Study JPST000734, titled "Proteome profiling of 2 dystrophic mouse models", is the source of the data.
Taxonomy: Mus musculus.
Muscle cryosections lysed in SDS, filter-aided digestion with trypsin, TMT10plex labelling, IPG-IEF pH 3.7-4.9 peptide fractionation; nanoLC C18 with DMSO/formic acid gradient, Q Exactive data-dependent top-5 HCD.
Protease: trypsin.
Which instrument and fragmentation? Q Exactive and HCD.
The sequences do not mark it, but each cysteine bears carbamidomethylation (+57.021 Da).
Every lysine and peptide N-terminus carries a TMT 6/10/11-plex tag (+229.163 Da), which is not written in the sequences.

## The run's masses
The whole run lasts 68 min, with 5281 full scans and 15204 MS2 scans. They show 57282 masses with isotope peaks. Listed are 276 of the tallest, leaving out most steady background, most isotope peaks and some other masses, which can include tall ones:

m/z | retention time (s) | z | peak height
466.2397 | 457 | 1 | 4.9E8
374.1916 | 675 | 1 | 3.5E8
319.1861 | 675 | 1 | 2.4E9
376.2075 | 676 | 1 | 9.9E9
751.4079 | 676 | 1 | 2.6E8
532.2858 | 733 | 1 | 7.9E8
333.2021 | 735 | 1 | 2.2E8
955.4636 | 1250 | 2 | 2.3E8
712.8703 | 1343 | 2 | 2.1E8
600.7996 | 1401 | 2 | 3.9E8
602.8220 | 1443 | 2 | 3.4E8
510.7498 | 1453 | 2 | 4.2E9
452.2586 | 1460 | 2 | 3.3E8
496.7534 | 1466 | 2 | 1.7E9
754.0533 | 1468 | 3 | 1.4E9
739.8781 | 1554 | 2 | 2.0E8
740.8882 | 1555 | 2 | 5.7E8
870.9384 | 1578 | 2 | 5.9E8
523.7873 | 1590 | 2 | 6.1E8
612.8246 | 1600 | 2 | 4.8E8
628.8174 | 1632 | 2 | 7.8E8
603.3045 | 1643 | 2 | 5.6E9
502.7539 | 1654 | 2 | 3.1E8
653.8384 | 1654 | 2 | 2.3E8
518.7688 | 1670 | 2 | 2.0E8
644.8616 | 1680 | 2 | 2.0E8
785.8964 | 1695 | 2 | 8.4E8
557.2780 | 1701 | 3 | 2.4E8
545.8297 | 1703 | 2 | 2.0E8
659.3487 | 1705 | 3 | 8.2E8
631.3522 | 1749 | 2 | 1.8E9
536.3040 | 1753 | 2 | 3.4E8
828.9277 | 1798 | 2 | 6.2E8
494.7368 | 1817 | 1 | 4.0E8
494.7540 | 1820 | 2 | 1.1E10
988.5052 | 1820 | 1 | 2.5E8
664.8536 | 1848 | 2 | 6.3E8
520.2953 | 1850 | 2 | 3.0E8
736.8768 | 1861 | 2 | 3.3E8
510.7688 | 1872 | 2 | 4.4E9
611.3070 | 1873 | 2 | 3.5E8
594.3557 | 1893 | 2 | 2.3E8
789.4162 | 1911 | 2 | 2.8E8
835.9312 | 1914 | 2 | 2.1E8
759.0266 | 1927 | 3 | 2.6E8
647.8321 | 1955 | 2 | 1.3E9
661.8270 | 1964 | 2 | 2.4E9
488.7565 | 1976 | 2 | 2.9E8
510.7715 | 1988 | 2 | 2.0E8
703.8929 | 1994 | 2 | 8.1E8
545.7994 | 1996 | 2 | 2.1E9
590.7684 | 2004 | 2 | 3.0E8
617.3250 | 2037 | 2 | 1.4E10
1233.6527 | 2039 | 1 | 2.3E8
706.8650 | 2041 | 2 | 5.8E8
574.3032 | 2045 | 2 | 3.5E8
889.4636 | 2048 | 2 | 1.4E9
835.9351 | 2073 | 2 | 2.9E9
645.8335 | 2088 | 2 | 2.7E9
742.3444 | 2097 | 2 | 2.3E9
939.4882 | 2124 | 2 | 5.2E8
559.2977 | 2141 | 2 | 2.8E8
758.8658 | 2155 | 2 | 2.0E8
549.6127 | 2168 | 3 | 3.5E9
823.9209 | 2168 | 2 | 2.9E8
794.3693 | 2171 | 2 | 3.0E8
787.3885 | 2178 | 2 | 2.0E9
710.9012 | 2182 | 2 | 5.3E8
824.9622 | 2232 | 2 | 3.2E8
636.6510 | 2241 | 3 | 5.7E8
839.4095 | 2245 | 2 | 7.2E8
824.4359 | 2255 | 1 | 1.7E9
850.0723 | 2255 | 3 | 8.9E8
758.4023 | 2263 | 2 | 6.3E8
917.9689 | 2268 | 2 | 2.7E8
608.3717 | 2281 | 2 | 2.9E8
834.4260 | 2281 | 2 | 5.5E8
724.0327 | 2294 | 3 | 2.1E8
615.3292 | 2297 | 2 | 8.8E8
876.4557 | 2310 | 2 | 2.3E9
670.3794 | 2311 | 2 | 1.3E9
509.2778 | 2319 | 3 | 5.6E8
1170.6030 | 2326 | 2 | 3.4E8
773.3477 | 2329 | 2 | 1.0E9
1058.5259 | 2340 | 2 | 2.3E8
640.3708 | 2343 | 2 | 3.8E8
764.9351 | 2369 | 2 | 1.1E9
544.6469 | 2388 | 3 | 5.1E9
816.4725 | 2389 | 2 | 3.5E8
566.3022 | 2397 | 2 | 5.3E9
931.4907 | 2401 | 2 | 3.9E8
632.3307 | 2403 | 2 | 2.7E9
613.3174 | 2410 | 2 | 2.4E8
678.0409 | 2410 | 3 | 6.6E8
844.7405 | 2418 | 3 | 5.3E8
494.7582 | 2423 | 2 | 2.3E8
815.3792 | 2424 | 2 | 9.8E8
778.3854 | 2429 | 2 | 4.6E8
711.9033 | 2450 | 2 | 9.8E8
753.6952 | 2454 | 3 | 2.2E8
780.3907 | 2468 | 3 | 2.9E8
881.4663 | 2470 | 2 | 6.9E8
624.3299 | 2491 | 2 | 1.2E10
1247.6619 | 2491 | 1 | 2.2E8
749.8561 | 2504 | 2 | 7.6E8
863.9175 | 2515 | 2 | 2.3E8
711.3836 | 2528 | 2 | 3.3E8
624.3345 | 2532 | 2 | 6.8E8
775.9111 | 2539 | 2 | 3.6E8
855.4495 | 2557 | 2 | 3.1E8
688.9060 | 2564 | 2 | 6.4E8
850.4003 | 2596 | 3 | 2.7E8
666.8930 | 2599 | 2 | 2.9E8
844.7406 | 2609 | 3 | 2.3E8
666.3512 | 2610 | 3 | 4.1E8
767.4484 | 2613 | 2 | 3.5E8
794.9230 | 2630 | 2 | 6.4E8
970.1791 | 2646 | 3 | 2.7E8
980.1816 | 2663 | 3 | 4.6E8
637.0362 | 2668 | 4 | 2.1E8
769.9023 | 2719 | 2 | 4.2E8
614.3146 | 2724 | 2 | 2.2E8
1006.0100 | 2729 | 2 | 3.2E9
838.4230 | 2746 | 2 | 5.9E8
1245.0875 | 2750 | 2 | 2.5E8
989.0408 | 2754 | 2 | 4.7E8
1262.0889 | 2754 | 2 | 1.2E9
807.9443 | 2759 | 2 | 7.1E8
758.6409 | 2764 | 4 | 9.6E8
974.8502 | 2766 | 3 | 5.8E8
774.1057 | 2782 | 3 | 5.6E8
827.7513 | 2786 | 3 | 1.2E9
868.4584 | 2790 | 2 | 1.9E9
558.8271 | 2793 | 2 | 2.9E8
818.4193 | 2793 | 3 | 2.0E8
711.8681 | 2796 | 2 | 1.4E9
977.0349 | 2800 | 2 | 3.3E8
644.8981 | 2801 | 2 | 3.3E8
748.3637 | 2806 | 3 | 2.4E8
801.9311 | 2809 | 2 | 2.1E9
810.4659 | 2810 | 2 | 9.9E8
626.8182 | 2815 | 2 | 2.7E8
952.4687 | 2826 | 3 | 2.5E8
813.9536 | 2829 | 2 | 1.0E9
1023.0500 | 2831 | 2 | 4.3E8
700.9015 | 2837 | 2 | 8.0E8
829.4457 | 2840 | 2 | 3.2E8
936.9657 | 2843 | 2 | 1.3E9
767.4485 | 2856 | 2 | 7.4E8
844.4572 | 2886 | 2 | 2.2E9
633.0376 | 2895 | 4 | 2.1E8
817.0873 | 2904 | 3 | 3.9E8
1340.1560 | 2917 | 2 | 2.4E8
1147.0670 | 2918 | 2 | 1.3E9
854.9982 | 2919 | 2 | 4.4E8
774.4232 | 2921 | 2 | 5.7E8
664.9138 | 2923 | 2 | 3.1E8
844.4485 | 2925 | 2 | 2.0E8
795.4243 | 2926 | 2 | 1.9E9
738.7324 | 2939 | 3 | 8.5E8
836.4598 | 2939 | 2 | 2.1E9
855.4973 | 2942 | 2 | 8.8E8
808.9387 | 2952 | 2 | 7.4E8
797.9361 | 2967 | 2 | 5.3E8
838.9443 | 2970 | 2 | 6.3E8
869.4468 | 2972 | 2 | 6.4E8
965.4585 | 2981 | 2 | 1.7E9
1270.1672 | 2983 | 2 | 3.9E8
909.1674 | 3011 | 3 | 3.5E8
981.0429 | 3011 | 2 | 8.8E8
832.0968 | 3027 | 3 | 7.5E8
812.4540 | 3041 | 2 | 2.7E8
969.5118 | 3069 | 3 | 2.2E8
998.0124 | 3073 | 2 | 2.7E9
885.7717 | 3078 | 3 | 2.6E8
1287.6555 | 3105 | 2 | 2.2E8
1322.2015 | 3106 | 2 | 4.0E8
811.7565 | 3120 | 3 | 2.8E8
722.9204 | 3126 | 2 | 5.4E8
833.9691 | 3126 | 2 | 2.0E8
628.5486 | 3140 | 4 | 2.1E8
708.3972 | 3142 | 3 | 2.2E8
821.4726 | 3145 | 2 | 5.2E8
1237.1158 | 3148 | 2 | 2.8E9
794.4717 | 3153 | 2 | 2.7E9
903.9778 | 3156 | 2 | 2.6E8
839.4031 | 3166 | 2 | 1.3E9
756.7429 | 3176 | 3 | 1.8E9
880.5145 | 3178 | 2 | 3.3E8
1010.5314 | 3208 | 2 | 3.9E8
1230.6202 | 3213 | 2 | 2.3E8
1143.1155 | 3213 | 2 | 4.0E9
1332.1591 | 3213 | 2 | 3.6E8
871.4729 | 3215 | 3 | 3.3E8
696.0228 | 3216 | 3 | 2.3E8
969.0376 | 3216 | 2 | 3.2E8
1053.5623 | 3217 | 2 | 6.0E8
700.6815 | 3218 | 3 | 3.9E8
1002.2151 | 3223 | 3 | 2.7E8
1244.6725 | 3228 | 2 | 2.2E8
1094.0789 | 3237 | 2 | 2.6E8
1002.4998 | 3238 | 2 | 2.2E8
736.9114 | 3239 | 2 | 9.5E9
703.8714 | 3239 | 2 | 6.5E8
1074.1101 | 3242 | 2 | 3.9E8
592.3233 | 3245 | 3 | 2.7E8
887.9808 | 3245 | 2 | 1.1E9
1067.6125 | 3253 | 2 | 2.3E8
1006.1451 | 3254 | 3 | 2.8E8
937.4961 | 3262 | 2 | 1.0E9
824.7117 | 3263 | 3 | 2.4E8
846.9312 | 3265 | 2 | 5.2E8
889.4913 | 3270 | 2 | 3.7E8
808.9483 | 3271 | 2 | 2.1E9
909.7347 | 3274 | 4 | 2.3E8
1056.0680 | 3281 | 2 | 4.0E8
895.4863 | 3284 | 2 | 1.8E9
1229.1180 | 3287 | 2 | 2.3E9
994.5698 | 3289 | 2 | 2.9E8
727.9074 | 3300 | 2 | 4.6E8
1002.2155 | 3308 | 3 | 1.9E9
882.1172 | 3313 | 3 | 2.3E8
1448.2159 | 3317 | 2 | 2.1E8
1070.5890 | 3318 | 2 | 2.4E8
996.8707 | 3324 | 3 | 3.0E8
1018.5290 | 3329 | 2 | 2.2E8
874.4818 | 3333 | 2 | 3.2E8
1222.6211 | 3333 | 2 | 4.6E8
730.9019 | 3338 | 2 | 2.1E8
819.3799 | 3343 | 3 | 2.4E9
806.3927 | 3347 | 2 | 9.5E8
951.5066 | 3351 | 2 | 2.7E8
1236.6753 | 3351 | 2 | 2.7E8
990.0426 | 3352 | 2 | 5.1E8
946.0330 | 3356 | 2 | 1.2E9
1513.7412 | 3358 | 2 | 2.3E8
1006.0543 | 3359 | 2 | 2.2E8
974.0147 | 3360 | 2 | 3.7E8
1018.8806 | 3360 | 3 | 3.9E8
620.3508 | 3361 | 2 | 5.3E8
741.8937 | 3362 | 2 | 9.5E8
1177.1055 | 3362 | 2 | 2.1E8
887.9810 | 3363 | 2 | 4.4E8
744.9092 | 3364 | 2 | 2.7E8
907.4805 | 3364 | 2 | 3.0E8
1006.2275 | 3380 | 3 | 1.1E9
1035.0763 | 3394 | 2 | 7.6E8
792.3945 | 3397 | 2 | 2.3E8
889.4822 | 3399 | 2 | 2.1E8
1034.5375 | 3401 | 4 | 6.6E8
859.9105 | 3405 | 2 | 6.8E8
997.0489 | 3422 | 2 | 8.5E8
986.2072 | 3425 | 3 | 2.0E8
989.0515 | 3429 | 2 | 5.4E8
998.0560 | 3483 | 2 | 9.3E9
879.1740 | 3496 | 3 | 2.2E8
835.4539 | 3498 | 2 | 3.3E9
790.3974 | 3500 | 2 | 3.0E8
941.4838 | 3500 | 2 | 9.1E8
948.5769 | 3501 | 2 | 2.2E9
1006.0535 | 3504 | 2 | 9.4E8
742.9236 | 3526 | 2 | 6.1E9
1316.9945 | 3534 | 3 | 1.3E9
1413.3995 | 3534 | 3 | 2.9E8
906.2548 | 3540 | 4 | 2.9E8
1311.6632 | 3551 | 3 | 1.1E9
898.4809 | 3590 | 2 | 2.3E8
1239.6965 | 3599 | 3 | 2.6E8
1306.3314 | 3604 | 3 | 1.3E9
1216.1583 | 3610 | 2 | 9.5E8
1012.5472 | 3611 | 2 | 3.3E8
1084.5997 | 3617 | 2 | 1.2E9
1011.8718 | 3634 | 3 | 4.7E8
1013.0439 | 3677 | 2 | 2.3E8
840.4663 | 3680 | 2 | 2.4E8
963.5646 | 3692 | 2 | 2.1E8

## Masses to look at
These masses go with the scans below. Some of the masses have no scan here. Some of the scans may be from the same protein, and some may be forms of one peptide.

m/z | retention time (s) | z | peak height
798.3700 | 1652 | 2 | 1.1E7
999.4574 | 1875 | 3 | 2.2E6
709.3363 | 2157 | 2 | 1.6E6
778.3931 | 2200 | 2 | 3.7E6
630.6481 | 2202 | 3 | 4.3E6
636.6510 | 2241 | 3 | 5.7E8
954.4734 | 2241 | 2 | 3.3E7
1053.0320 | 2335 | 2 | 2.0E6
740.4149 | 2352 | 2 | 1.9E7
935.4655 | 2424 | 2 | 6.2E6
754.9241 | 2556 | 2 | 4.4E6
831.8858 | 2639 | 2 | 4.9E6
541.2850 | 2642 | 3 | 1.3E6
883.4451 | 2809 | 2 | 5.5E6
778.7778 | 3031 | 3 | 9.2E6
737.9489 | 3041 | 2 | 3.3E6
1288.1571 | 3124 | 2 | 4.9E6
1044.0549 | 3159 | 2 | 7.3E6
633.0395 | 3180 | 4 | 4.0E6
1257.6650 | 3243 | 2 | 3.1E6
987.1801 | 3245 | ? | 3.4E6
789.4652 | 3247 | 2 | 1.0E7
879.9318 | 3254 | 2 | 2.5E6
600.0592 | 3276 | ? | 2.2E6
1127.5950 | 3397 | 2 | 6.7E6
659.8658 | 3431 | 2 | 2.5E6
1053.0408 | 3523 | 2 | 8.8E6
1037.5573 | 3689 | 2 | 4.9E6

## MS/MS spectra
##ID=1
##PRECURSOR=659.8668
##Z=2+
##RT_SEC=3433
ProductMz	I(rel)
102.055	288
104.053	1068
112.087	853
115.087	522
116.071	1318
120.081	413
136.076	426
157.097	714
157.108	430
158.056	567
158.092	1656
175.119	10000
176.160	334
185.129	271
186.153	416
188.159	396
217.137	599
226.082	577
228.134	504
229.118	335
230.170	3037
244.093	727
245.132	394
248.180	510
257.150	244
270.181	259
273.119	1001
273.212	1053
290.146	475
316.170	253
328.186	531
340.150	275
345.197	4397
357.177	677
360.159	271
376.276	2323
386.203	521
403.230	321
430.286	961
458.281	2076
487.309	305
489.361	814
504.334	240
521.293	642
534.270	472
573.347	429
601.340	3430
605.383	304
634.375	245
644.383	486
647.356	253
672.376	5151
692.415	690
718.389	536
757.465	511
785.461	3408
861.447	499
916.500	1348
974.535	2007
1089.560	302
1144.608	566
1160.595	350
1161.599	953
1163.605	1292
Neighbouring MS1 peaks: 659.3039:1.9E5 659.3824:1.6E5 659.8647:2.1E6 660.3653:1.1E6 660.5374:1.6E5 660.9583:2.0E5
Best match: DLE[Methyl]ALMLDR (confidence 90%)
Fragment matches: 104.053 [imm(M)], 112.087 [imm(R-NH3)], 157.108 [y1-H2O], 158.092 [y1-NH3], 175.119 [y1], 185.129 [internal AL], 217.137 [internal LM-CO], 229.118 [internal LD], 230.170 [cleaved tag], 245.132 [internal LM], 257.150 [internal LE[Methyl]], 273.119 [y2-NH3], 290.146 [y2], 316.170 [internal ALM], 328.186 [internal LE[Methyl]A], 345.197 [b1], 360.159 [internal MLD], 386.203 [y3-NH3], 403.230 [y3], 430.286 [a2], 458.281 [b2], 534.270 [y4], 573.347 [a3], 601.340 [b3], 644.383 [a4], 647.356 [y5], 672.376 [b4], 718.389 [y6], 757.465 [a5], 785.461 [b5], 861.447 [y7], 916.500 [b6], 974.535 [y8], 1144.608 [b8]

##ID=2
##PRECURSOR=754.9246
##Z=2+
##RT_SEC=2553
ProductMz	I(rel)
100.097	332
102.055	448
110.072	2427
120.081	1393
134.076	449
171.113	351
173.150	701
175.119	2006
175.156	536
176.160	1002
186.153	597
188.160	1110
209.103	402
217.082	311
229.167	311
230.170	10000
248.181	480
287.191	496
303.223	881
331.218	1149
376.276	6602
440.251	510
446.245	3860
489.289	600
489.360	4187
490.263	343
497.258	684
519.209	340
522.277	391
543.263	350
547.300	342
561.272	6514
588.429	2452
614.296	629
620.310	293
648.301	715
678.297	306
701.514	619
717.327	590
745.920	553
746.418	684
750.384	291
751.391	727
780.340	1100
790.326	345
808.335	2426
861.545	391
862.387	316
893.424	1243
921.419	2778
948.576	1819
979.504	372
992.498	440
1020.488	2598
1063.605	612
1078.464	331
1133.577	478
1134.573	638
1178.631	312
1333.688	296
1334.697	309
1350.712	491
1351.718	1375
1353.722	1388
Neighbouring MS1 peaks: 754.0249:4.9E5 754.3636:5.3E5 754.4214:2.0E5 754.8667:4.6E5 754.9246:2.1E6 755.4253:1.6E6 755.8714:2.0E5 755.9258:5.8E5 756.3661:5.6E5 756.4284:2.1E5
Best match: TDDSCIVLK (confidence 99%)
Fragment matches: 230.170 [cleaved tag], 303.223 [a1], 331.218 [b1], 376.276 [y1], 446.245 [b2], 489.360 [y2], 543.263 [b3-H2O], 561.272 [b3], 588.429 [y3], 620.310 [a4], 648.301 [b4], 701.514 [y4], 745.920 [p-H2O++], 746.418 [p-H2O++ 13C], 780.340 [a5], 790.326 [b5-H2O], 808.335 [b5], 861.545 [y5], 893.424 [a6], 921.419 [b6], 948.576 [y6], 992.498 [a7], 1020.488 [b7], 1063.605 [y7], 1133.577 [b8], 1134.573 [b8 13C], 1178.631 [y8]

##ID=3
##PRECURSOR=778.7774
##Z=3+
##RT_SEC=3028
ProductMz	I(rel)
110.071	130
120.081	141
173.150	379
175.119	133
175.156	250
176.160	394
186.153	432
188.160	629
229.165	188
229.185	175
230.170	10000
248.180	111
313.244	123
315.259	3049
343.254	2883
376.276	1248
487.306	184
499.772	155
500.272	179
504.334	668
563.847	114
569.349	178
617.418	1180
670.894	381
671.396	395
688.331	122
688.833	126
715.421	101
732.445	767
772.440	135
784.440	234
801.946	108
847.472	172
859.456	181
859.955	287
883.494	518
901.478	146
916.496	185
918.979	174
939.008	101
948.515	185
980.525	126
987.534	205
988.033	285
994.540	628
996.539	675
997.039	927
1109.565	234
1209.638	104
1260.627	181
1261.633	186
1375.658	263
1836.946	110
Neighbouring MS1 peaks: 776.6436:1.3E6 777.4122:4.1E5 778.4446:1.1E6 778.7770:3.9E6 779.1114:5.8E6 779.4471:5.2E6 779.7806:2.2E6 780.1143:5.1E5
Best match: IPEGE[Methyl]KVDFDDIQK (confidence 85%)
Fragment matches: 120.081 [imm(F)], 230.170 [cleaved tag], 315.259 [a1], 343.254 [b1], 376.276 [y1], 487.306 [y2-NH3], 504.334 [y2], 563.847 [b6++], 569.349 [b3], 617.418 [y3], 670.894 [b8++], 671.396 [b8++ 13C], 715.421 [y4-NH3], 732.445 [y4], 784.440 [internal PEGE[Methyl]K], 801.946 [b10++], 847.472 [y5], 859.456 [b11++], 859.955 [b11++ 13C], 883.494 [y11++], 939.008 [y12-H2O++], 987.534 [y13-H2O++], 988.033 [y13-NH3++], 994.540 [y6], 996.539 [y13++], 997.039 [y13++ 13C], 1109.565 [y7]

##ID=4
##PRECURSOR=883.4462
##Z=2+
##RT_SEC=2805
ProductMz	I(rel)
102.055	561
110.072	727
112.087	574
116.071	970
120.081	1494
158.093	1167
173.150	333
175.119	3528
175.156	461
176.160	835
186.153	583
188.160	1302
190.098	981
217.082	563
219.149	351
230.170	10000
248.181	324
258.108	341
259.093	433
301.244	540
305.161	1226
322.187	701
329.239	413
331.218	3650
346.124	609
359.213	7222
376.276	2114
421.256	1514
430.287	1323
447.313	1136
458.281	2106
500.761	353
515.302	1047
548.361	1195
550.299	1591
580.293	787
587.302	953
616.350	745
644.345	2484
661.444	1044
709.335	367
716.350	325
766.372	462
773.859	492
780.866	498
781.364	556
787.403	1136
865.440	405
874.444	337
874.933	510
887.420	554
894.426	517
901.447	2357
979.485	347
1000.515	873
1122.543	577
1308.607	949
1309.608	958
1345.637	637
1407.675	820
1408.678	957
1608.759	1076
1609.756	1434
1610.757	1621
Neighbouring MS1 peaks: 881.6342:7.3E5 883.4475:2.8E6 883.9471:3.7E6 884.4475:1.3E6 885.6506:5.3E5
Best match: EVGEE[Methyl]NVSEEVFR (confidence 90%)
Fragment matches: 102.055 [imm(E)], 112.087 [imm(R-NH3)], 120.081 [imm(F)], 158.093 [y1-NH3], 175.119 [y1], 217.082 [internal SE], 230.170 [cleaved tag], 258.108 [internal E[Methyl]N], 259.093 [internal EE], 305.161 [y2-NH3], 322.187 [y2], 331.218 [a1], 346.124 [internal SEE], 359.213 [b1], 421.256 [y3], 430.287 [a2], 458.281 [b2], 515.302 [b3], 550.299 [y4], 616.350 [a4], 644.345 [b4], 766.372 [y6], 787.403 [b5], 865.440 [y7], 874.444 [p-H2O++], 874.933 [p-NH3++], 901.447 [b6], 979.485 [y8], 1000.515 [b7], 1122.543 [y9], 1308.607 [y11], 1309.608 [y11 13C], 1345.637 [b10], 1407.675 [y12], 1408.678 [y12 13C]

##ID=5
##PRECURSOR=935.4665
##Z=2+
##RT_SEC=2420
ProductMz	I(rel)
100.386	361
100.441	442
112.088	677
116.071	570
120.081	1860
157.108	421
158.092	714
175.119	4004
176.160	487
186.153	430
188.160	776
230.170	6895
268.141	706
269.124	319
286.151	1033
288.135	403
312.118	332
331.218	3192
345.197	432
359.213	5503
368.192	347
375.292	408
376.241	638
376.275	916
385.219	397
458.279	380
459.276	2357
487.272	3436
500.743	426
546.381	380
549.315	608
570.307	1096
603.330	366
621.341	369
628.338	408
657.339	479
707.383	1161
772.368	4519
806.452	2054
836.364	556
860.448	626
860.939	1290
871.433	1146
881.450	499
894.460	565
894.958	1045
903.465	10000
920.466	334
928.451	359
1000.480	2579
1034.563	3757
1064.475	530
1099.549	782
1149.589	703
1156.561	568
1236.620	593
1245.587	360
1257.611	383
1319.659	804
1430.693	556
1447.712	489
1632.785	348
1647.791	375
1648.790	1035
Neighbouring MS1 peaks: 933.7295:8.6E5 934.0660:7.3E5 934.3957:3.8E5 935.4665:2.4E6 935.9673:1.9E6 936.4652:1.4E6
Best match: EQM[Oxidation]SDVEVGTFVQR (confidence 99%)
Fragment matches: 112.088 [imm(R-NH3)], 120.081 [imm(F)], 157.108 [y1-H2O], 158.092 [y1-NH3], 175.119 [y1], 230.170 [cleaved tag], 286.151 [y2-NH3], 331.218 [a1], 359.213 [b1], 385.219 [y3-NH3], 459.276 [a2], 487.272 [b2], 549.315 [y4], 570.307 [b3-CH4SO], 657.339 [b4-CH4SO], 707.383 [y6], 772.368 [b5-CH4SO], 806.452 [y7], 836.364 [b5], 871.433 [b6-CH4SO], 903.465 [p-CH4SO++], 1000.480 [b7-CH4SO], 1034.563 [y9], 1064.475 [b7], 1099.549 [b8-CH4SO], 1149.589 [y10], 1156.561 [b9-CH4SO], 1236.620 [y11], 1257.611 [b10-CH4SO], 1319.659 [y12-CH4SO], 1447.712 [y13-CH4SO]

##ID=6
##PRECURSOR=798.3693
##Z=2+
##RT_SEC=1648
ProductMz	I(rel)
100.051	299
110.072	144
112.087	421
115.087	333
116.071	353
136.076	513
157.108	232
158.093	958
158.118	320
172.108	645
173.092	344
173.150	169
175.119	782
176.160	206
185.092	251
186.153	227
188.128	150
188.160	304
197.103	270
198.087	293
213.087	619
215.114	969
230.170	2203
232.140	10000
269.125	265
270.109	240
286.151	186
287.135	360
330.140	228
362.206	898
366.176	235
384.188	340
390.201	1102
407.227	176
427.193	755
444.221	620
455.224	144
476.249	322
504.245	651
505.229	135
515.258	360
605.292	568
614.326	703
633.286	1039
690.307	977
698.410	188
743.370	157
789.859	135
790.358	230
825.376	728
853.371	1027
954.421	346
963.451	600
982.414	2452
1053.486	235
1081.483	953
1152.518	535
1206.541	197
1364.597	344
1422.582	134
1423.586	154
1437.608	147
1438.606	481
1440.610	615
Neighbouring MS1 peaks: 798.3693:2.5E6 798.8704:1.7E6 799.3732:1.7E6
Best match: CNEGYEVAPDGR (confidence 99%)
Fragment matches: 112.087 [imm(R-NH3)], 136.076 [imm(Y)], 157.108 [y1-H2O], 158.093 [y1-NH3], 175.119 [y1], 185.092 [internal PD-CO], 213.087 [internal PD], 215.114 [y2-NH3], 230.170 [cleaved tag], 232.140 [y2], 270.109 [internal PDG], 330.140 [y3-NH3], 362.206 [a1], 390.201 [b1], 427.193 [y4-NH3], 444.221 [y4], 476.249 [a2], 504.245 [b2], 515.258 [y5], 605.292 [a3], 614.326 [y6], 633.286 [b3], 690.307 [b4], 743.370 [y7], 789.859 [p-NH3++], 790.358 [p-NH3++ 13C], 825.376 [a5], 853.371 [b5], 954.421 [a6], 963.451 [y9], 982.414 [b6], 1053.486 [a7], 1081.483 [b7], 1152.518 [b8], 1206.541 [y11], 1364.597 [b10]

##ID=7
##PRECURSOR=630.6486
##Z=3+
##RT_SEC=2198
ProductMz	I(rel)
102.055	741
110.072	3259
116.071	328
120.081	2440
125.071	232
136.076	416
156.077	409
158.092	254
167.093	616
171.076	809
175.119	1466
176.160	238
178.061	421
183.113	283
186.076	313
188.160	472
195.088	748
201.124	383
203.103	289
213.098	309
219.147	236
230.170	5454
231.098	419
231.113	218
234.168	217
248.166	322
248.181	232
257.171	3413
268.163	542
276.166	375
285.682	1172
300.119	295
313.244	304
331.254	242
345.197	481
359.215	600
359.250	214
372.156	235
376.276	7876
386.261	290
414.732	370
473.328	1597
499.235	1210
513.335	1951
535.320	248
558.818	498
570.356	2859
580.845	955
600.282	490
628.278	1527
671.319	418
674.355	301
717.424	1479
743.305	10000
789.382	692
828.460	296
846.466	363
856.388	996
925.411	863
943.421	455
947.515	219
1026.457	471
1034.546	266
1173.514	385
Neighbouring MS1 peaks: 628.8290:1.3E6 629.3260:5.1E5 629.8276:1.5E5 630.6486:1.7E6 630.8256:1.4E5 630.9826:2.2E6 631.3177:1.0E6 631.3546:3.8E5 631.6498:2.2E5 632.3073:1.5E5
Best match: GD[Dehydrated]DEDISTEFGHK (confidence 45%); alternatively GDD[Dehydrated]EDISTEFGHK (confidence 45%)
Same sequence; the site is what is uncertain.
Fragment matches (top candidate): 102.055 [imm(E)], 110.072 [imm(H)], 120.081 [imm(F)], 167.093 [internal GH-CO], 183.113 [internal IS-H2O], 195.088 [internal GH], 201.124 [internal IS], 203.103 [internal TE-CO], 230.170 [cleaved tag], 231.098 [internal TE], 257.171 [y2++], 285.682 [y3++], 359.215 [y4++], 359.250 [y1-NH3], 376.276 [y1], 414.732 [y5-H2O++], 499.235 [b3], 513.335 [y2], 570.356 [y3], 600.282 [a4], 628.278 [b4], 717.424 [y4], 743.305 [b5], 828.460 [y5-H2O], 846.466 [y5], 856.388 [b6], 925.411 [b7-H2O], 943.421 [b7], 947.515 [y6], 1026.457 [b8-H2O], 1034.546 [y7], 1173.514 [b9]

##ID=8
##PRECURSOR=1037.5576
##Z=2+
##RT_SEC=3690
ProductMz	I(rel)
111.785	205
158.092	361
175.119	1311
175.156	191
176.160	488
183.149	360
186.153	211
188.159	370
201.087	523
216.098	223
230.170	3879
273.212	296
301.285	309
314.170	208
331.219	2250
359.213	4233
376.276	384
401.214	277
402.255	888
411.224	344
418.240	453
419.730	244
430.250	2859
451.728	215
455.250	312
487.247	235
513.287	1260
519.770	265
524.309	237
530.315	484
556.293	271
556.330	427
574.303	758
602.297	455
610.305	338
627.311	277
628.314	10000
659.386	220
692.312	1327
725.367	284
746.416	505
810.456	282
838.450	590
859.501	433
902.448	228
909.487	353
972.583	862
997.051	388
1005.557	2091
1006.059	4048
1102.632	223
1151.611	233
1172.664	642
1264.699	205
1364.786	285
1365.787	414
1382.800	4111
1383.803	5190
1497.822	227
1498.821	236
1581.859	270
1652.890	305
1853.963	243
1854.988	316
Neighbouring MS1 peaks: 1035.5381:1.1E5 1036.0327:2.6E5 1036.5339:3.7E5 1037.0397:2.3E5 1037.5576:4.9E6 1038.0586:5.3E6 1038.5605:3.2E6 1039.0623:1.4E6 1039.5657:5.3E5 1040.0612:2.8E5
Best match: EAM[Oxidation]DPIAELLSQLSGVR (confidence 99%)
Fragment matches: 158.092 [y1-NH3], 175.119 [y1], 230.170 [cleaved tag], 314.170 [internal IAE], 331.219 [a1], 359.213 [b1], 401.214 [y4-NH3], 402.255 [a2], 411.224 [internal PIAE], 418.240 [y4], 430.250 [b2], 513.287 [b3-CH4SO], 524.309 [internal PIAEL], 628.314 [b4-CH4SO], 659.386 [y6], 692.312 [b4], 725.367 [b5-CH4SO], 746.416 [y7], 838.450 [b6-CH4SO], 859.501 [y8], 902.448 [b6], 909.487 [b7-CH4SO], 972.583 [y9], 1005.557 [p-CH4SO++], 1006.059 [p-CH4SO++ 13C], 1151.611 [b9-CH4SO], 1172.664 [y11], 1264.699 [b10-CH4SO], 1364.786 [y13-H2O], 1365.787 [y13-H2O 13C], 1382.800 [y13], 1383.803 [y13 13C], 1497.822 [y14], 1498.821 [y14 13C]

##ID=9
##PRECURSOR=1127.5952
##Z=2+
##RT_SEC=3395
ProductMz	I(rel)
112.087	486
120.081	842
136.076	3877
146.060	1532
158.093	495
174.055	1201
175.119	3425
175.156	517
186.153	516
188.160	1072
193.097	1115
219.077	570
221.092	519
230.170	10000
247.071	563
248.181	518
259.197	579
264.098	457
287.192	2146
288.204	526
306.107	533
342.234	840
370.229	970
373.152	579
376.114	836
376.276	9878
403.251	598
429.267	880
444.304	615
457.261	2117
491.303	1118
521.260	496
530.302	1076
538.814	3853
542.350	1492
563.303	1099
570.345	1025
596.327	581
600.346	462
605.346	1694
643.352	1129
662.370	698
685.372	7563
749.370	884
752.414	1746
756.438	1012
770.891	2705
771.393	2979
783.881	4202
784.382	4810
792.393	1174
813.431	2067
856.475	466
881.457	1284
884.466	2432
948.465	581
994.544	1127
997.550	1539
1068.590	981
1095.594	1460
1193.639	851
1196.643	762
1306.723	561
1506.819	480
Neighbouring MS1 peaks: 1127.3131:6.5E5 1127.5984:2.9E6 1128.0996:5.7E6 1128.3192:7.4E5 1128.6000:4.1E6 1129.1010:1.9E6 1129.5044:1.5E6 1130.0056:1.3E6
Best match: GM[Oxidation]SIDQALAQLEFNDK (confidence 99%)
Fragment matches: 120.081 [imm(F)], 230.170 [cleaved tag], 259.197 [a1], 287.192 [b1], 370.229 [b2-CH4SO], 376.276 [y1], 457.261 [b3-CH4SO], 491.303 [y2], 521.260 [b3], 570.345 [b4-CH4SO], 605.346 [y3], 685.372 [b5-CH4SO], 749.370 [b5], 752.414 [y4], 813.431 [b6-CH4SO], 881.457 [y5], 884.466 [b7-CH4SO], 948.465 [b7], 994.544 [y6], 997.550 [b8-CH4SO], 1068.590 [b9-CH4SO], 1095.594 [p-CH4SO++], 1193.639 [y8], 1196.643 [b10-CH4SO], 1306.723 [y9]

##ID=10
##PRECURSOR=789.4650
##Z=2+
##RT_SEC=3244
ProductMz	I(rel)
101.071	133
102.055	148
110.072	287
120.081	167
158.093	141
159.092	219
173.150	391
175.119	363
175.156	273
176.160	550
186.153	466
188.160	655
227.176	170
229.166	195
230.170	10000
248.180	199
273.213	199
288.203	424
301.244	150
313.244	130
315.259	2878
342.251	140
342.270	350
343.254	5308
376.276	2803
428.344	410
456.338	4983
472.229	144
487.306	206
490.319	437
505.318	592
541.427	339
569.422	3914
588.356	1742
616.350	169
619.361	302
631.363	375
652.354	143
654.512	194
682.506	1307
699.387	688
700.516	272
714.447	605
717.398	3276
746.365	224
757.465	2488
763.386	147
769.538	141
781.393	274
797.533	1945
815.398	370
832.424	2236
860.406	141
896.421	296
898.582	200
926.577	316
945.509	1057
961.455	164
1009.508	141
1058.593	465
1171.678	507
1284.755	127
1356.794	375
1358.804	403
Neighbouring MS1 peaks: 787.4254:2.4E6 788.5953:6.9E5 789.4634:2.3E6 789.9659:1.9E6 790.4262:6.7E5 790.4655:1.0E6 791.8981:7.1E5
Best match: ILLLN[Deamidated]EM[Oxidation]EK (confidence 99%)
Fragment matches: 102.055 [imm(E)], 227.176 [internal LL], 230.170 [cleaved tag], 315.259 [a1], 343.254 [b1], 376.276 [y1], 428.344 [a2], 456.338 [b2], 487.306 [y2-H2O], 505.318 [y2], 541.427 [a3], 569.422 [b3], 588.356 [y3-CH4SO], 652.354 [y3], 654.512 [a4], 682.506 [b4], 717.398 [y4-CH4SO], 757.465 [p-CH4SO++], 763.386 [y4-H2O], 769.538 [a5], 781.393 [y4], 797.533 [b5], 832.424 [y5-CH4SO], 896.421 [y5], 898.582 [a6], 926.577 [b6], 945.509 [y6-CH4SO], 1009.508 [y6], 1058.593 [y7-CH4SO], 1171.678 [y8-CH4SO]

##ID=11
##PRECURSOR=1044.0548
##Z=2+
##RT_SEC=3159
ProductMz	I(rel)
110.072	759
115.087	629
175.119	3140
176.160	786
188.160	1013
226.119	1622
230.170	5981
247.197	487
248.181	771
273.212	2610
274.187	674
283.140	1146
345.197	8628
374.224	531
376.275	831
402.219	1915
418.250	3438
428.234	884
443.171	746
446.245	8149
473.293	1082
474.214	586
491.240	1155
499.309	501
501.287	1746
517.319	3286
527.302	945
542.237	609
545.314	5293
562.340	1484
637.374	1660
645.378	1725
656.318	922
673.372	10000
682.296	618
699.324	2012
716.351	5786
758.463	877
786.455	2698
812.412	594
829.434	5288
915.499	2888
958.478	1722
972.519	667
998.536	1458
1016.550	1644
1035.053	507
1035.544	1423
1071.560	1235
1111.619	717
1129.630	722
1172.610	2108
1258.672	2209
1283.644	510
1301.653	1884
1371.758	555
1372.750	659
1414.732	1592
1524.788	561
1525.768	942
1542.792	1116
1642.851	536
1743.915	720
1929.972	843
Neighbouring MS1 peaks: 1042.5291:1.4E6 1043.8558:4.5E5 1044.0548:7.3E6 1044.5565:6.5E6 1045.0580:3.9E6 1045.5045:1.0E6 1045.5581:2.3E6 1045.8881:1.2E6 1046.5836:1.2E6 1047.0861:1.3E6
Best match: DTVQLETLELPQGCVR (confidence 99%)
Fragment matches: 175.119 [y1], 226.119 [internal PQ], 230.170 [cleaved tag], 274.187 [y2], 283.140 [internal PQG], 345.197 [b1], 418.250 [a2], 428.234 [b2-H2O], 443.171 [internal PQGC], 446.245 [b2], 474.214 [y4-NH3], 491.240 [y4], 517.319 [a3], 527.302 [b3-H2O], 542.237 [internal PQGCV], 545.314 [b3], 645.378 [a4], 673.372 [b4], 699.324 [y6-NH3], 716.351 [y6], 758.463 [a5], 786.455 [b5], 812.412 [y7-NH3], 829.434 [y7], 915.499 [b6], 958.478 [y8], 998.536 [b7-H2O], 1016.550 [b7], 1035.053 [p-H2O++], 1035.544 [p-NH3++], 1071.560 [y9], 1111.619 [b8-H2O], 1129.630 [b8], 1172.610 [y10], 1258.672 [b9], 1283.644 [y11-H2O], 1301.653 [y11], 1371.758 [b10], 1372.750 [b10 13C], 1414.732 [y12], 1524.788 [y13-H2O], 1525.768 [y13-NH3], 1542.792 [y13]

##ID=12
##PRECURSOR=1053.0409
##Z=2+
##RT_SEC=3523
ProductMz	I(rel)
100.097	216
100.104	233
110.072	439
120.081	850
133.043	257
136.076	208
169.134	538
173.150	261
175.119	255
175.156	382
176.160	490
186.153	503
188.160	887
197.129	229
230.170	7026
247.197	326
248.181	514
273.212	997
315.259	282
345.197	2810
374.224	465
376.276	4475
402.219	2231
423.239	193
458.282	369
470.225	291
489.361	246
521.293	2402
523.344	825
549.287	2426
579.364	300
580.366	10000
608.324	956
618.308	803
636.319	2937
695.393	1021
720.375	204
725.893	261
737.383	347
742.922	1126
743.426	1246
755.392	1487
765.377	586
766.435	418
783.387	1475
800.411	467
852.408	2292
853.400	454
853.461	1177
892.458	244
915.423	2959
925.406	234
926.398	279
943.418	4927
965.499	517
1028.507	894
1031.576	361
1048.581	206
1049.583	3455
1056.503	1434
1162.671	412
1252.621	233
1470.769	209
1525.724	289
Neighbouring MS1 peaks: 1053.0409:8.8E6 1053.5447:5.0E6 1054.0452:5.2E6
Best match: DGFSFCIPVSADGFK (confidence 99%)
Fragment matches: 120.081 [imm(F)], 133.043 [imm(C(cam))], 169.134 [internal PV-CO], 197.129 [internal PV], 230.170 [cleaved tag], 345.197 [b1], 374.224 [a2], 376.276 [y1], 402.219 [b2], 470.225 [internal PVSAD], 521.293 [a3], 523.344 [y2], 549.287 [b3], 580.366 [y3], 608.324 [a4], 618.308 [b4-H2O], 636.319 [b4], 695.393 [y4], 755.392 [a5], 765.377 [b5-H2O], 766.435 [y5], 783.387 [b5], 853.461 [y6], 915.423 [a6], 925.406 [b6-H2O], 943.418 [b6], 1028.507 [a7], 1031.576 [y8-H2O], 1049.583 [y8], 1056.503 [b7], 1162.671 [y9], 1252.621 [b9], 1525.724 [b12]

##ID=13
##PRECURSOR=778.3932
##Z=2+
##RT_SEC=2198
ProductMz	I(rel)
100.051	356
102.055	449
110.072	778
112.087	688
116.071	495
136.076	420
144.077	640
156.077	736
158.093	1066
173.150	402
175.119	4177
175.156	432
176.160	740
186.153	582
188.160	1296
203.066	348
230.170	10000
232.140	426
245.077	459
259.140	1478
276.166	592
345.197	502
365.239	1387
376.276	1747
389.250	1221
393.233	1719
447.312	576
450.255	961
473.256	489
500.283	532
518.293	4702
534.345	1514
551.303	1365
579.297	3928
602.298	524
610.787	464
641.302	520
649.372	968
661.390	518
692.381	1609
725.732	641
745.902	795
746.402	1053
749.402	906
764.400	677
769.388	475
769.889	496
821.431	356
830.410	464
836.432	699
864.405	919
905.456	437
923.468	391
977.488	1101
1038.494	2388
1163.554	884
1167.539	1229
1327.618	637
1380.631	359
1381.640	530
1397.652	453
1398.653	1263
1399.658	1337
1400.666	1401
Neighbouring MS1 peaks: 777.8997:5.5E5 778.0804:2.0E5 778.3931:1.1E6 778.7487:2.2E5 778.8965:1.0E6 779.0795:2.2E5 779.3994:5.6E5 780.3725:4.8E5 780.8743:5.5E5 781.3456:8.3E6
Best match: YGEIGSSDEITR (confidence 99%)
Fragment matches: 102.055 [imm(E)], 112.087 [imm(R-NH3)], 136.076 [imm(Y)], 158.093 [y1-NH3], 175.119 [y1], 203.066 [internal SD], 230.170 [cleaved tag], 245.077 [internal DE], 259.140 [y2-NH3], 276.166 [y2], 365.239 [a1], 389.250 [y3], 393.233 [b1], 450.255 [b2], 500.283 [y4-H2O], 518.293 [y4], 551.303 [a3], 579.297 [b3], 692.381 [b4], 749.402 [b5], 769.388 [p-H2O++], 769.889 [p-H2O++ 13C], 836.432 [b6], 864.405 [y8], 905.456 [b7-H2O], 923.468 [b7], 977.488 [y9], 1038.494 [b8], 1163.554 [y11], 1167.539 [b9]

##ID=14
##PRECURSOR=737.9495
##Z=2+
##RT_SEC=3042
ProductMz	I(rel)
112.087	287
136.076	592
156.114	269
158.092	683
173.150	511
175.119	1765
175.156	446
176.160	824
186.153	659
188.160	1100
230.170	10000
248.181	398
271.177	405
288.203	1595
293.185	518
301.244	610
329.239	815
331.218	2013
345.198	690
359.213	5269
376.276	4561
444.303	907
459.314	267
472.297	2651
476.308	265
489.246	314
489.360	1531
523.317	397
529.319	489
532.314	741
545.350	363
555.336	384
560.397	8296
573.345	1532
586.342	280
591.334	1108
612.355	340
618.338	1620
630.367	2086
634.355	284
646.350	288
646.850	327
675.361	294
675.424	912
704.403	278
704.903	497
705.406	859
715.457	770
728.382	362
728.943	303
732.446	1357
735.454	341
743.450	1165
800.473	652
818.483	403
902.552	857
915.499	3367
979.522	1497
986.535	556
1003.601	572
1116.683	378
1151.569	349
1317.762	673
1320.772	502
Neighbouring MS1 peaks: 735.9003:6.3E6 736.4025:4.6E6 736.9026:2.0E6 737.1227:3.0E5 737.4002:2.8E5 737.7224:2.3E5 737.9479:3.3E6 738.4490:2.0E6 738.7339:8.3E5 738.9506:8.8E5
Best match: ELTGLGN[Deamidated]ALK (confidence 99%)
Fragment matches: 230.170 [cleaved tag], 331.218 [a1], 359.213 [b1], 376.276 [y1], 444.303 [a2], 472.297 [b2], 489.360 [y2], 545.350 [a3], 555.336 [b3-H2O], 560.397 [y3], 573.345 [b3], 612.355 [b4-H2O], 630.367 [b4], 675.424 [y4], 715.457 [a5], 728.943 [p-H2O++], 732.446 [y5], 743.450 [b5], 800.473 [b6], 902.552 [y7], 915.499 [b7], 986.535 [b8], 1003.601 [y8], 1116.683 [y9]

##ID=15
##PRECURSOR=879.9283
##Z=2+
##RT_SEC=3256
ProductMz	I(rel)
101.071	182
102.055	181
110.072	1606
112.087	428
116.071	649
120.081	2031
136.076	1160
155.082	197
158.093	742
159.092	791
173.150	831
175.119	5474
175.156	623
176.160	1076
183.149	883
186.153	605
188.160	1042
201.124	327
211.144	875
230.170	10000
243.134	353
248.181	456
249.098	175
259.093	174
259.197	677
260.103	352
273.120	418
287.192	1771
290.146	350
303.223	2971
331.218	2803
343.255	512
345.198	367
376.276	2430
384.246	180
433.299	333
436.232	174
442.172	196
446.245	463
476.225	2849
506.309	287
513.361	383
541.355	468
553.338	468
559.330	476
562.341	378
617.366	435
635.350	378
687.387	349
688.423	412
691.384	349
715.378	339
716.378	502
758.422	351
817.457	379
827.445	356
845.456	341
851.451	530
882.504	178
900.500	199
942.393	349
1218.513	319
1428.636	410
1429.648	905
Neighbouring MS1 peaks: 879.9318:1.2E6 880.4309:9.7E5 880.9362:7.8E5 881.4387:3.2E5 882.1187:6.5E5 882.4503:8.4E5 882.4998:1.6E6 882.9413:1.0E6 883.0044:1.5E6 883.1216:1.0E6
Best match: TPLFETYSDWDR (confidence 99%)
Fragment matches: 102.055 [imm(E)], 112.087 [imm(R-NH3)], 120.081 [imm(F)], 136.076 [imm(Y)], 158.093 [y1-NH3], 159.092 [imm(W)], 175.119 [y1], 230.170 [cleaved tag], 273.120 [y2-NH3], 290.146 [y2], 303.223 [a1], 331.218 [b1], 476.225 [y3], 513.361 [a3], 541.355 [b3], 688.423 [b4], 900.500 [b6-H2O], 942.393 [y7], 1218.513 [y9], 1428.636 [y11]

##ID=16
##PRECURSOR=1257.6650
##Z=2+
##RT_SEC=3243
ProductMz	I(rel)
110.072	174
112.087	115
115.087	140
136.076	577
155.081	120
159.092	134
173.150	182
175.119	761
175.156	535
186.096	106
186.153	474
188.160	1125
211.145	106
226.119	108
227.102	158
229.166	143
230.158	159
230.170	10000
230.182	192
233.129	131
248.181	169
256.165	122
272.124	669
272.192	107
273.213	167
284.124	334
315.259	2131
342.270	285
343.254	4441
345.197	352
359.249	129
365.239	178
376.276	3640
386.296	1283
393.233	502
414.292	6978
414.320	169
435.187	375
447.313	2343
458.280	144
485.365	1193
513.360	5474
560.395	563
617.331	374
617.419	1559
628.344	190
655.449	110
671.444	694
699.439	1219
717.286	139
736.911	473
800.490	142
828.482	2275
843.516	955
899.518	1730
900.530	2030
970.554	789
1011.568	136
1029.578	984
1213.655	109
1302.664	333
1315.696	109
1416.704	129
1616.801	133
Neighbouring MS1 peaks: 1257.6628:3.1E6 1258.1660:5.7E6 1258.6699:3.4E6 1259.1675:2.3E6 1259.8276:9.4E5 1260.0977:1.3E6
Best match: LAVWEAAQNGTDEGPEGLAK (confidence 99%)
Fragment matches: 155.081 [internal GP], 159.092 [imm(W)], 227.102 [internal PE], 230.170 [cleaved tag], 272.124 [internal EAA], 284.124 [internal EGP], 315.259 [a1], 343.254 [b1], 359.249 [y1-NH3], 376.276 [y1], 386.296 [a2], 414.292 [b2], 447.313 [y2], 485.365 [a3], 513.360 [b3], 560.395 [y3], 617.419 [y4], 671.444 [a4], 699.439 [b4], 800.490 [a5], 828.482 [b5], 843.516 [y6], 899.518 [b6], 900.530 [y7], 970.554 [b7], 1011.568 [y8-H2O], 1029.578 [y8], 1302.664 [y11]

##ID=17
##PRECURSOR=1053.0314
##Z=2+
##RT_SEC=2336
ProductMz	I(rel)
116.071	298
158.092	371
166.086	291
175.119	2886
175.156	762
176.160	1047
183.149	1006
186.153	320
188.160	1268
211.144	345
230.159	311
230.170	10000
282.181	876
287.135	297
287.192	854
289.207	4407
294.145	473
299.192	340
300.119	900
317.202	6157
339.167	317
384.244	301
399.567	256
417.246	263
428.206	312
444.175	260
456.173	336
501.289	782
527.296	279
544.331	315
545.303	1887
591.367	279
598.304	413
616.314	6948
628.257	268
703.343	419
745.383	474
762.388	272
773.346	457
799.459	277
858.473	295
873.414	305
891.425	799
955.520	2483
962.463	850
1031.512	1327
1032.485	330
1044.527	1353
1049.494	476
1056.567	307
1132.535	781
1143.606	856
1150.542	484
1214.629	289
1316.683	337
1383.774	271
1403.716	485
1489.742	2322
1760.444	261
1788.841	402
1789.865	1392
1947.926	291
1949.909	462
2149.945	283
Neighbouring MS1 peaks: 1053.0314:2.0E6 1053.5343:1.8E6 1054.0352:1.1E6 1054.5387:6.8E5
Best match: SPSDSSTASTPIAEQIER (confidence 99%)
Fragment matches: 158.092 [y1-NH3], 175.119 [y1], 183.149 [internal PI-CO], 211.144 [internal PI], 230.170 [cleaved tag], 282.181 [internal PIA], 287.135 [y2-NH3], 289.207 [a1], 300.119 [internal PSD], 317.202 [b1], 417.246 [y3], 501.289 [b3], 527.296 [y4-H2O], 545.303 [y4], 598.304 [b4-H2O], 616.314 [b4], 703.343 [b5], 745.383 [y6], 858.473 [y7], 873.414 [b7-H2O], 891.425 [b7], 955.520 [y8], 962.463 [b8], 1044.527 [p-NH3++], 1049.494 [b9], 1056.567 [y9], 1132.535 [b10-H2O], 1143.606 [y10], 1150.542 [b10], 1214.629 [y11], 1489.742 [y14]

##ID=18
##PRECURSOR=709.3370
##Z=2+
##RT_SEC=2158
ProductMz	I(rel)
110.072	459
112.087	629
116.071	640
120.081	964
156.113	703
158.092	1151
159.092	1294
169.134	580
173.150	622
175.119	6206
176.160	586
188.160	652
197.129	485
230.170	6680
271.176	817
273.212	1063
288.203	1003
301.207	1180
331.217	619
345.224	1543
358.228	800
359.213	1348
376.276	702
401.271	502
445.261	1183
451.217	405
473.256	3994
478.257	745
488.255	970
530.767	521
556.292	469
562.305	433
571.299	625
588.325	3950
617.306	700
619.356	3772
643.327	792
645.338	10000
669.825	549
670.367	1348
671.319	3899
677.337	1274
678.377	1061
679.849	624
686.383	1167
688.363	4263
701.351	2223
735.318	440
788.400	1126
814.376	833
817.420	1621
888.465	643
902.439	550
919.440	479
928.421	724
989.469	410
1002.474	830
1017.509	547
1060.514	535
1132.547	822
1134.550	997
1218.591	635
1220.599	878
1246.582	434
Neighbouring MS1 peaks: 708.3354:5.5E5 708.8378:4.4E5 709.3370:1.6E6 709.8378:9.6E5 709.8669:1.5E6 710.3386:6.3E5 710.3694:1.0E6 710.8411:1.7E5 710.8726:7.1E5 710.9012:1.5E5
Best match: AGDM[Oxidation]DFTM[Oxidation]IR (confidence 99%)
Fragment matches: 112.087 [imm(R-NH3)], 120.081 [imm(F)], 158.092 [y1-NH3], 175.119 [y1], 230.170 [cleaved tag], 271.176 [y2-NH3], 273.212 [a1], 288.203 [y2], 301.207 [b1], 358.228 [b2], 445.261 [a3], 473.256 [b3], 556.292 [b4-CH4SO], 619.356 [y5-CH4SO], 671.319 [b5-CH4SO], 677.337 [p-CH4SO++], 735.318 [b5], 919.440 [b7-CH4SO]

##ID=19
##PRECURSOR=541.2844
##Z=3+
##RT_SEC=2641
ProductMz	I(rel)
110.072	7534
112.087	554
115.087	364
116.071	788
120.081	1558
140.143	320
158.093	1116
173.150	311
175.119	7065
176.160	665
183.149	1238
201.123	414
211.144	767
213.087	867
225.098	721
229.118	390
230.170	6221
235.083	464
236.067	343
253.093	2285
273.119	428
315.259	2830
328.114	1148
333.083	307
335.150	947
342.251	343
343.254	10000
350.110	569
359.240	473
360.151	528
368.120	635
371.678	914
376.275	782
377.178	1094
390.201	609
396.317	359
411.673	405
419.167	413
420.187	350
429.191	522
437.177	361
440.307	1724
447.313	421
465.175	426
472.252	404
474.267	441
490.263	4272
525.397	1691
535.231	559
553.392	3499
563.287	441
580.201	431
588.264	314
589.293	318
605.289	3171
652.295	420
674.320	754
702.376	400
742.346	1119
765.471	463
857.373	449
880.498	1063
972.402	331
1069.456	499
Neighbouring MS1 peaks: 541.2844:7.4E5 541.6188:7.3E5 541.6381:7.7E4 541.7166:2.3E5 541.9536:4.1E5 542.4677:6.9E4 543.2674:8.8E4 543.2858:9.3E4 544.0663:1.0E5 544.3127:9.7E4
Best match: LPLPDDHDLSDR (confidence 99%)
Fragment matches: 110.072 [imm(H)], 112.087 [imm(R-NH3)], 158.093 [y1-NH3], 175.119 [y1], 183.149 [internal PL-CO], 201.123 [internal LS], 211.144 [internal PL], 213.087 [internal PD], 225.098 [internal DH-CO], 229.118 [internal DL], 230.170 [cleaved tag], 253.093 [internal DH], 273.119 [y2-NH3], 315.259 [a1], 328.114 [internal PDD], 343.254 [b1], 360.151 [y3-NH3], 368.120 [internal DDH], 371.678 [y6++], 377.178 [y3], 420.187 [y7-H2O++], 429.191 [y7++], 440.307 [b2], 465.175 [internal PDDH], 472.252 [y4-H2O], 490.263 [y4], 525.397 [a3], 535.231 [y9++], 553.392 [b3], 580.201 [internal PDDHD], 588.264 [y5-NH3], 605.289 [y5], 742.346 [y6], 765.471 [b5], 857.373 [y7], 880.498 [b6], 972.402 [y8], 1069.456 [y9]

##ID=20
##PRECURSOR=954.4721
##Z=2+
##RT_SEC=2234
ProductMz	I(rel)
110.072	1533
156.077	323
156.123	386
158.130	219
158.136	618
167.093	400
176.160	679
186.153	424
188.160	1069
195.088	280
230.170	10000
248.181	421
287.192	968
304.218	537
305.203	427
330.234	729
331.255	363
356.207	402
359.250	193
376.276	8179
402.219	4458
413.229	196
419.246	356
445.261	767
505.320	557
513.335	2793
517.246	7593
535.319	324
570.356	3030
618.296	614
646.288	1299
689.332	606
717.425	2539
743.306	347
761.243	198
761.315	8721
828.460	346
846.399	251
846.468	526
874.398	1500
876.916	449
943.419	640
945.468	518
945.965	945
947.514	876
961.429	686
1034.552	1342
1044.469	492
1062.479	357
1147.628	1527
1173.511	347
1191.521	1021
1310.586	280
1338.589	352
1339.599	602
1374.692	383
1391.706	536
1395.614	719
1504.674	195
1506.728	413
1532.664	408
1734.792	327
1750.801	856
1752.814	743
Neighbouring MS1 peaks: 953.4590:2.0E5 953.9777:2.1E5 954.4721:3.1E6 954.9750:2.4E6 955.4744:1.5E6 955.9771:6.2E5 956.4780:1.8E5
Best match: GDDEDISTEFGHK (confidence 99%)
Fragment matches: 110.072 [imm(H)], 167.093 [internal GH-CO], 195.088 [internal GH], 230.170 [cleaved tag], 287.192 [b1], 359.250 [y1-NH3], 376.276 [y1], 402.219 [b2], 513.335 [y2], 517.246 [b3], 570.356 [y3], 618.296 [a4], 646.288 [b4], 717.425 [y4], 743.306 [b5-H2O], 761.315 [b5], 828.460 [y5-H2O], 846.399 [a6], 846.468 [y5], 874.398 [b6], 943.419 [b7-H2O], 945.468 [p-H2O++], 945.965 [p-NH3++], 947.514 [y6], 961.429 [b7], 1034.552 [y7], 1044.469 [b8-H2O], 1062.479 [b8], 1147.628 [y8], 1173.511 [b9-H2O], 1191.521 [b9], 1338.589 [b10], 1391.706 [y10], 1395.614 [b11], 1504.674 [a12], 1506.728 [y11], 1532.664 [b12]

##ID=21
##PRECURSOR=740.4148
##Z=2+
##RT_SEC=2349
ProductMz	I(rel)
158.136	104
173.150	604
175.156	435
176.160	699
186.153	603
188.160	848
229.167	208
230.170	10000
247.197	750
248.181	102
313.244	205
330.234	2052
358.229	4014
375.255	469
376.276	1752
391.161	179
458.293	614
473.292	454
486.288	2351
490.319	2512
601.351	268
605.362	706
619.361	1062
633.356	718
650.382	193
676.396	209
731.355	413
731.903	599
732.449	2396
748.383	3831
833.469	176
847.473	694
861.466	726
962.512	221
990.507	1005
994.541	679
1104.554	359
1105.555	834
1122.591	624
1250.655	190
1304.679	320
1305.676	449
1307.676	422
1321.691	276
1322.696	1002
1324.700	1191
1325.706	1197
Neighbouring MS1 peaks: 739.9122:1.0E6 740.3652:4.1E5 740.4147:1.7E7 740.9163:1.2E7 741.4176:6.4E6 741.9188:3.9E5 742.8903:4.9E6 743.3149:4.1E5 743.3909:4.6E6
Best match: QQFDLENK (confidence 99%)
Fragment matches: 230.170 [cleaved tag], 330.234 [a1], 358.229 [b1], 376.276 [y1], 391.161 [internal QFD], 458.293 [a2], 473.292 [y2-NH3], 486.288 [b2], 490.319 [y2], 601.351 [y3-H2O], 605.362 [a3], 619.361 [y3], 633.356 [b3], 731.355 [b4-NH3], 731.903 [p-NH3++], 732.449 [y4], 748.383 [b4], 833.469 [a5], 847.473 [y5], 861.466 [b5], 962.512 [a6], 990.507 [b6], 994.541 [y6], 1104.554 [b7], 1122.591 [y7]

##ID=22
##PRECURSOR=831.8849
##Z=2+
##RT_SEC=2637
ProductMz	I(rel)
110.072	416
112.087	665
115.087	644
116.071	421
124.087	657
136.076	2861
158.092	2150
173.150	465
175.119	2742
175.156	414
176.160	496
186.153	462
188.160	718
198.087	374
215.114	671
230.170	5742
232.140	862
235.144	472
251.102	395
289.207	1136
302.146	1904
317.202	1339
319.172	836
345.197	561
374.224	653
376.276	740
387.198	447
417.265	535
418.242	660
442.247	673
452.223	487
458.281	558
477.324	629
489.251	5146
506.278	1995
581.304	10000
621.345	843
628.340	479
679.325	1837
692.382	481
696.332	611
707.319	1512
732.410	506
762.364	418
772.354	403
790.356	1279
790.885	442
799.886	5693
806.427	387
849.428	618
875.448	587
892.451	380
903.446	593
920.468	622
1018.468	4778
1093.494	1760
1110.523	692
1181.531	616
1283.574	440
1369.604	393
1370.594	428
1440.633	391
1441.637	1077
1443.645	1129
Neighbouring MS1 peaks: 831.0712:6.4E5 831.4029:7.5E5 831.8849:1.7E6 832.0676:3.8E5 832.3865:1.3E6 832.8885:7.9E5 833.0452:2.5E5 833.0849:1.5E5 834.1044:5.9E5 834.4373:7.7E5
Best match: SGDW[Dioxidation]M[Oxidation]IDYVSGR (confidence 90%)
Fragment matches: 112.087 [imm(R-NH3)], 136.076 [imm(Y)], 158.092 [y1-NH3], 175.119 [y1], 215.114 [y2-NH3], 230.170 [cleaved tag], 232.140 [y2], 289.207 [a1], 302.146 [y3-NH3], 317.202 [b1], 319.172 [y3], 374.224 [b2], 418.242 [y4], 489.251 [b3], 581.304 [y5], 679.325 [a4], 696.332 [y6], 707.319 [b4], 790.356 [b5-CH4SO], 799.886 [p-CH4SO++], 892.451 [y8-CH4SO], 903.446 [b6-CH4SO], 1018.468 [b7-CH4SO], 1110.523 [y9-CH4SO], 1181.531 [b8-CH4SO]

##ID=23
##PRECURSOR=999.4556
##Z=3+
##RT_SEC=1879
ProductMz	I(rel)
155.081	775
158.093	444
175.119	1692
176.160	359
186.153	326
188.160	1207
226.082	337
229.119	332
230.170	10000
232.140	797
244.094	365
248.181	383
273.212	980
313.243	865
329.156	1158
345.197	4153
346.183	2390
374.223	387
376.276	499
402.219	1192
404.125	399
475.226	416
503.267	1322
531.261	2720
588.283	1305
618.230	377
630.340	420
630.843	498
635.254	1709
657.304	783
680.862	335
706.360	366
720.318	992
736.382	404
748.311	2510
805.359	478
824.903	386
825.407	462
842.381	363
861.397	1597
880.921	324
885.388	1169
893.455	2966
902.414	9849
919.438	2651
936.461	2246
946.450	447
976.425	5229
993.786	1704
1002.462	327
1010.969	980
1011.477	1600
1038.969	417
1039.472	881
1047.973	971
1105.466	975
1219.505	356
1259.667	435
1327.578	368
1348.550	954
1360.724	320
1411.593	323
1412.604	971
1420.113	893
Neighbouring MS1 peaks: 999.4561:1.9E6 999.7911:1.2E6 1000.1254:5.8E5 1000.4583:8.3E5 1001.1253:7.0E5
Best match: DGEGCIDENECQTKPGICENGR (confidence 99%)
Fragment matches: 155.081 [internal PG], 158.093 [y1-NH3], 175.119 [y1], 226.082 [internal EN-H2O], 229.119 [internal ID], 230.170 [cleaved tag], 232.140 [y2], 244.094 [internal EN], 329.156 [y3-NH3], 345.197 [b1], 346.183 [y3], 374.223 [a2], 402.219 [b2], 404.125 [internal NEC], 475.226 [y4], 503.267 [a3], 531.261 [b3], 588.283 [b4], 618.230 [y5-NH3], 630.340 [y9++], 630.843 [y9++ 13C], 635.254 [y5], 680.862 [y10++], 720.318 [a5], 736.382 [y11-NH3++], 748.311 [b5], 805.359 [y7], 824.903 [y12++], 825.407 [y12++ 13C], 861.397 [b6], 880.921 [y13-NH3++], 885.388 [y8-NH3], 902.414 [y8], 946.450 [y14++], 976.425 [b7], 993.786 [p-NH3+++], 1002.462 [y15-NH3++], 1010.969 [y15++], 1011.477 [y15++ 13C], 1038.969 [b14-H2O++], 1039.472 [b14-NH3++], 1047.973 [b14++], 1105.466 [b8], 1219.505 [b9], 1259.667 [y9], 1348.550 [b10], 1360.724 [y10]

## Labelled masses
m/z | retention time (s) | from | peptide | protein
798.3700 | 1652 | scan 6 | CNEGYEVAPDGR | Fbn1
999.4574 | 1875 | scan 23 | DGEGCIDENECQTKPGICENGR | Fbn1
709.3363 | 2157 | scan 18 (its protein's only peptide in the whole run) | AGDM[Oxidation]DFTM[Oxidation]IR | Scara5 (rests on one peptide)
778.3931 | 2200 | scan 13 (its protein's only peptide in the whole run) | YGEIGSSDEITR | Dop1b (rests on one peptide)
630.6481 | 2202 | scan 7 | GD[Dehydrated]DEDISTEFGHK (site uncertain) | Hrc
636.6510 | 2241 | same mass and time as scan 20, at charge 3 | GDDEDISTEFGHK | Hrc
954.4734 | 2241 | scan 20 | GDDEDISTEFGHK | Hrc
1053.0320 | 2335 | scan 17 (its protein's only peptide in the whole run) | SPSDSSTASTPIAEQIER | Dbn1 (rests on one peptide)
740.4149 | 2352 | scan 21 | QQFDLENK | Pgm1
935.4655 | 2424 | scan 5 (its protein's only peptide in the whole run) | EQM[Oxidation]SDVEVGTFVQR | Echdc2 (rests on one peptide)
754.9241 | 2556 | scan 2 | TDDSCIVLK | Armc8
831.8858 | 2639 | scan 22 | SGDW[Dioxidation]M[Oxidation]IDYVSGR | Agl
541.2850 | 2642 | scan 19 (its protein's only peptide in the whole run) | LPLPDDHDLSDR | Syne1 (rests on one peptide)
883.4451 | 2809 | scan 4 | EVGEE[Methyl]NVSEEVFR | Hrc
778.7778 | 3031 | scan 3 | IPEGE[Methyl]KVDFDDIQK | Tnnt3
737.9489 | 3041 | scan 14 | ELTGLGN[Deamidated]ALK | Acadvl
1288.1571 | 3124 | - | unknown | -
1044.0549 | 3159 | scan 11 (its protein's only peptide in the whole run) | DTVQLETLELPQGCVR | Fkbp10 (rests on one peptide)
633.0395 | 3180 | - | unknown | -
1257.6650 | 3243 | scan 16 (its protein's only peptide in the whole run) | LAVWEAAQNGTDEGPEGLAK | Ubap2 (rests on one peptide)
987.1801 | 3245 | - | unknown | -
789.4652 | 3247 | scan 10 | ILLLN[Deamidated]EM[Oxidation]EK | Agl
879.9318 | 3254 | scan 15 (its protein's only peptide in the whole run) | TPLFETYSDWDR | Mtmr10 (rests on one peptide)
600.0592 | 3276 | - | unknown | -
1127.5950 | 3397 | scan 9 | GM[Oxidation]SIDQALAQLEFNDK | Mrpl22
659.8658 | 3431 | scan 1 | DLE[Methyl]ALMLDR | Pgm1
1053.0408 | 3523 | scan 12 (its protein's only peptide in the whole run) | DGFSFCIPVSADGFK | Ranbp2 (rests on one peptide)
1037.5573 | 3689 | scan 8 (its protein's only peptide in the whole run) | EAM[Oxidation]DPIAELLSQLSGVR | Kcmf1 (rests on one peptide)

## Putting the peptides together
- Scans 1 and 21: 2 peptides of Phosphoglucomutase-1 (Pgm1, Q9D0F9). These scans cover residues 173-180 and 444-452 of its 562 residues.
- Scans 4, 7 and 20: 2 peptides of Histidine rich calcium binding protein (Hrc, G5E8J6). These scans cover residues 97-109 and 468-480 of its 738 residues.
- Scans 6 and 23: 2 peptides of Fibrillin-1 (Fbn1, Q61554). These scans cover residues 1960-1971 and 2287-2308 of its 2873 residues.
- Scans 10 and 22: 2 peptides of Glycogen debranching enzyme (Agl, F8VPN4). These scans cover residues 9-17 and 962-973 of its 1532 residues.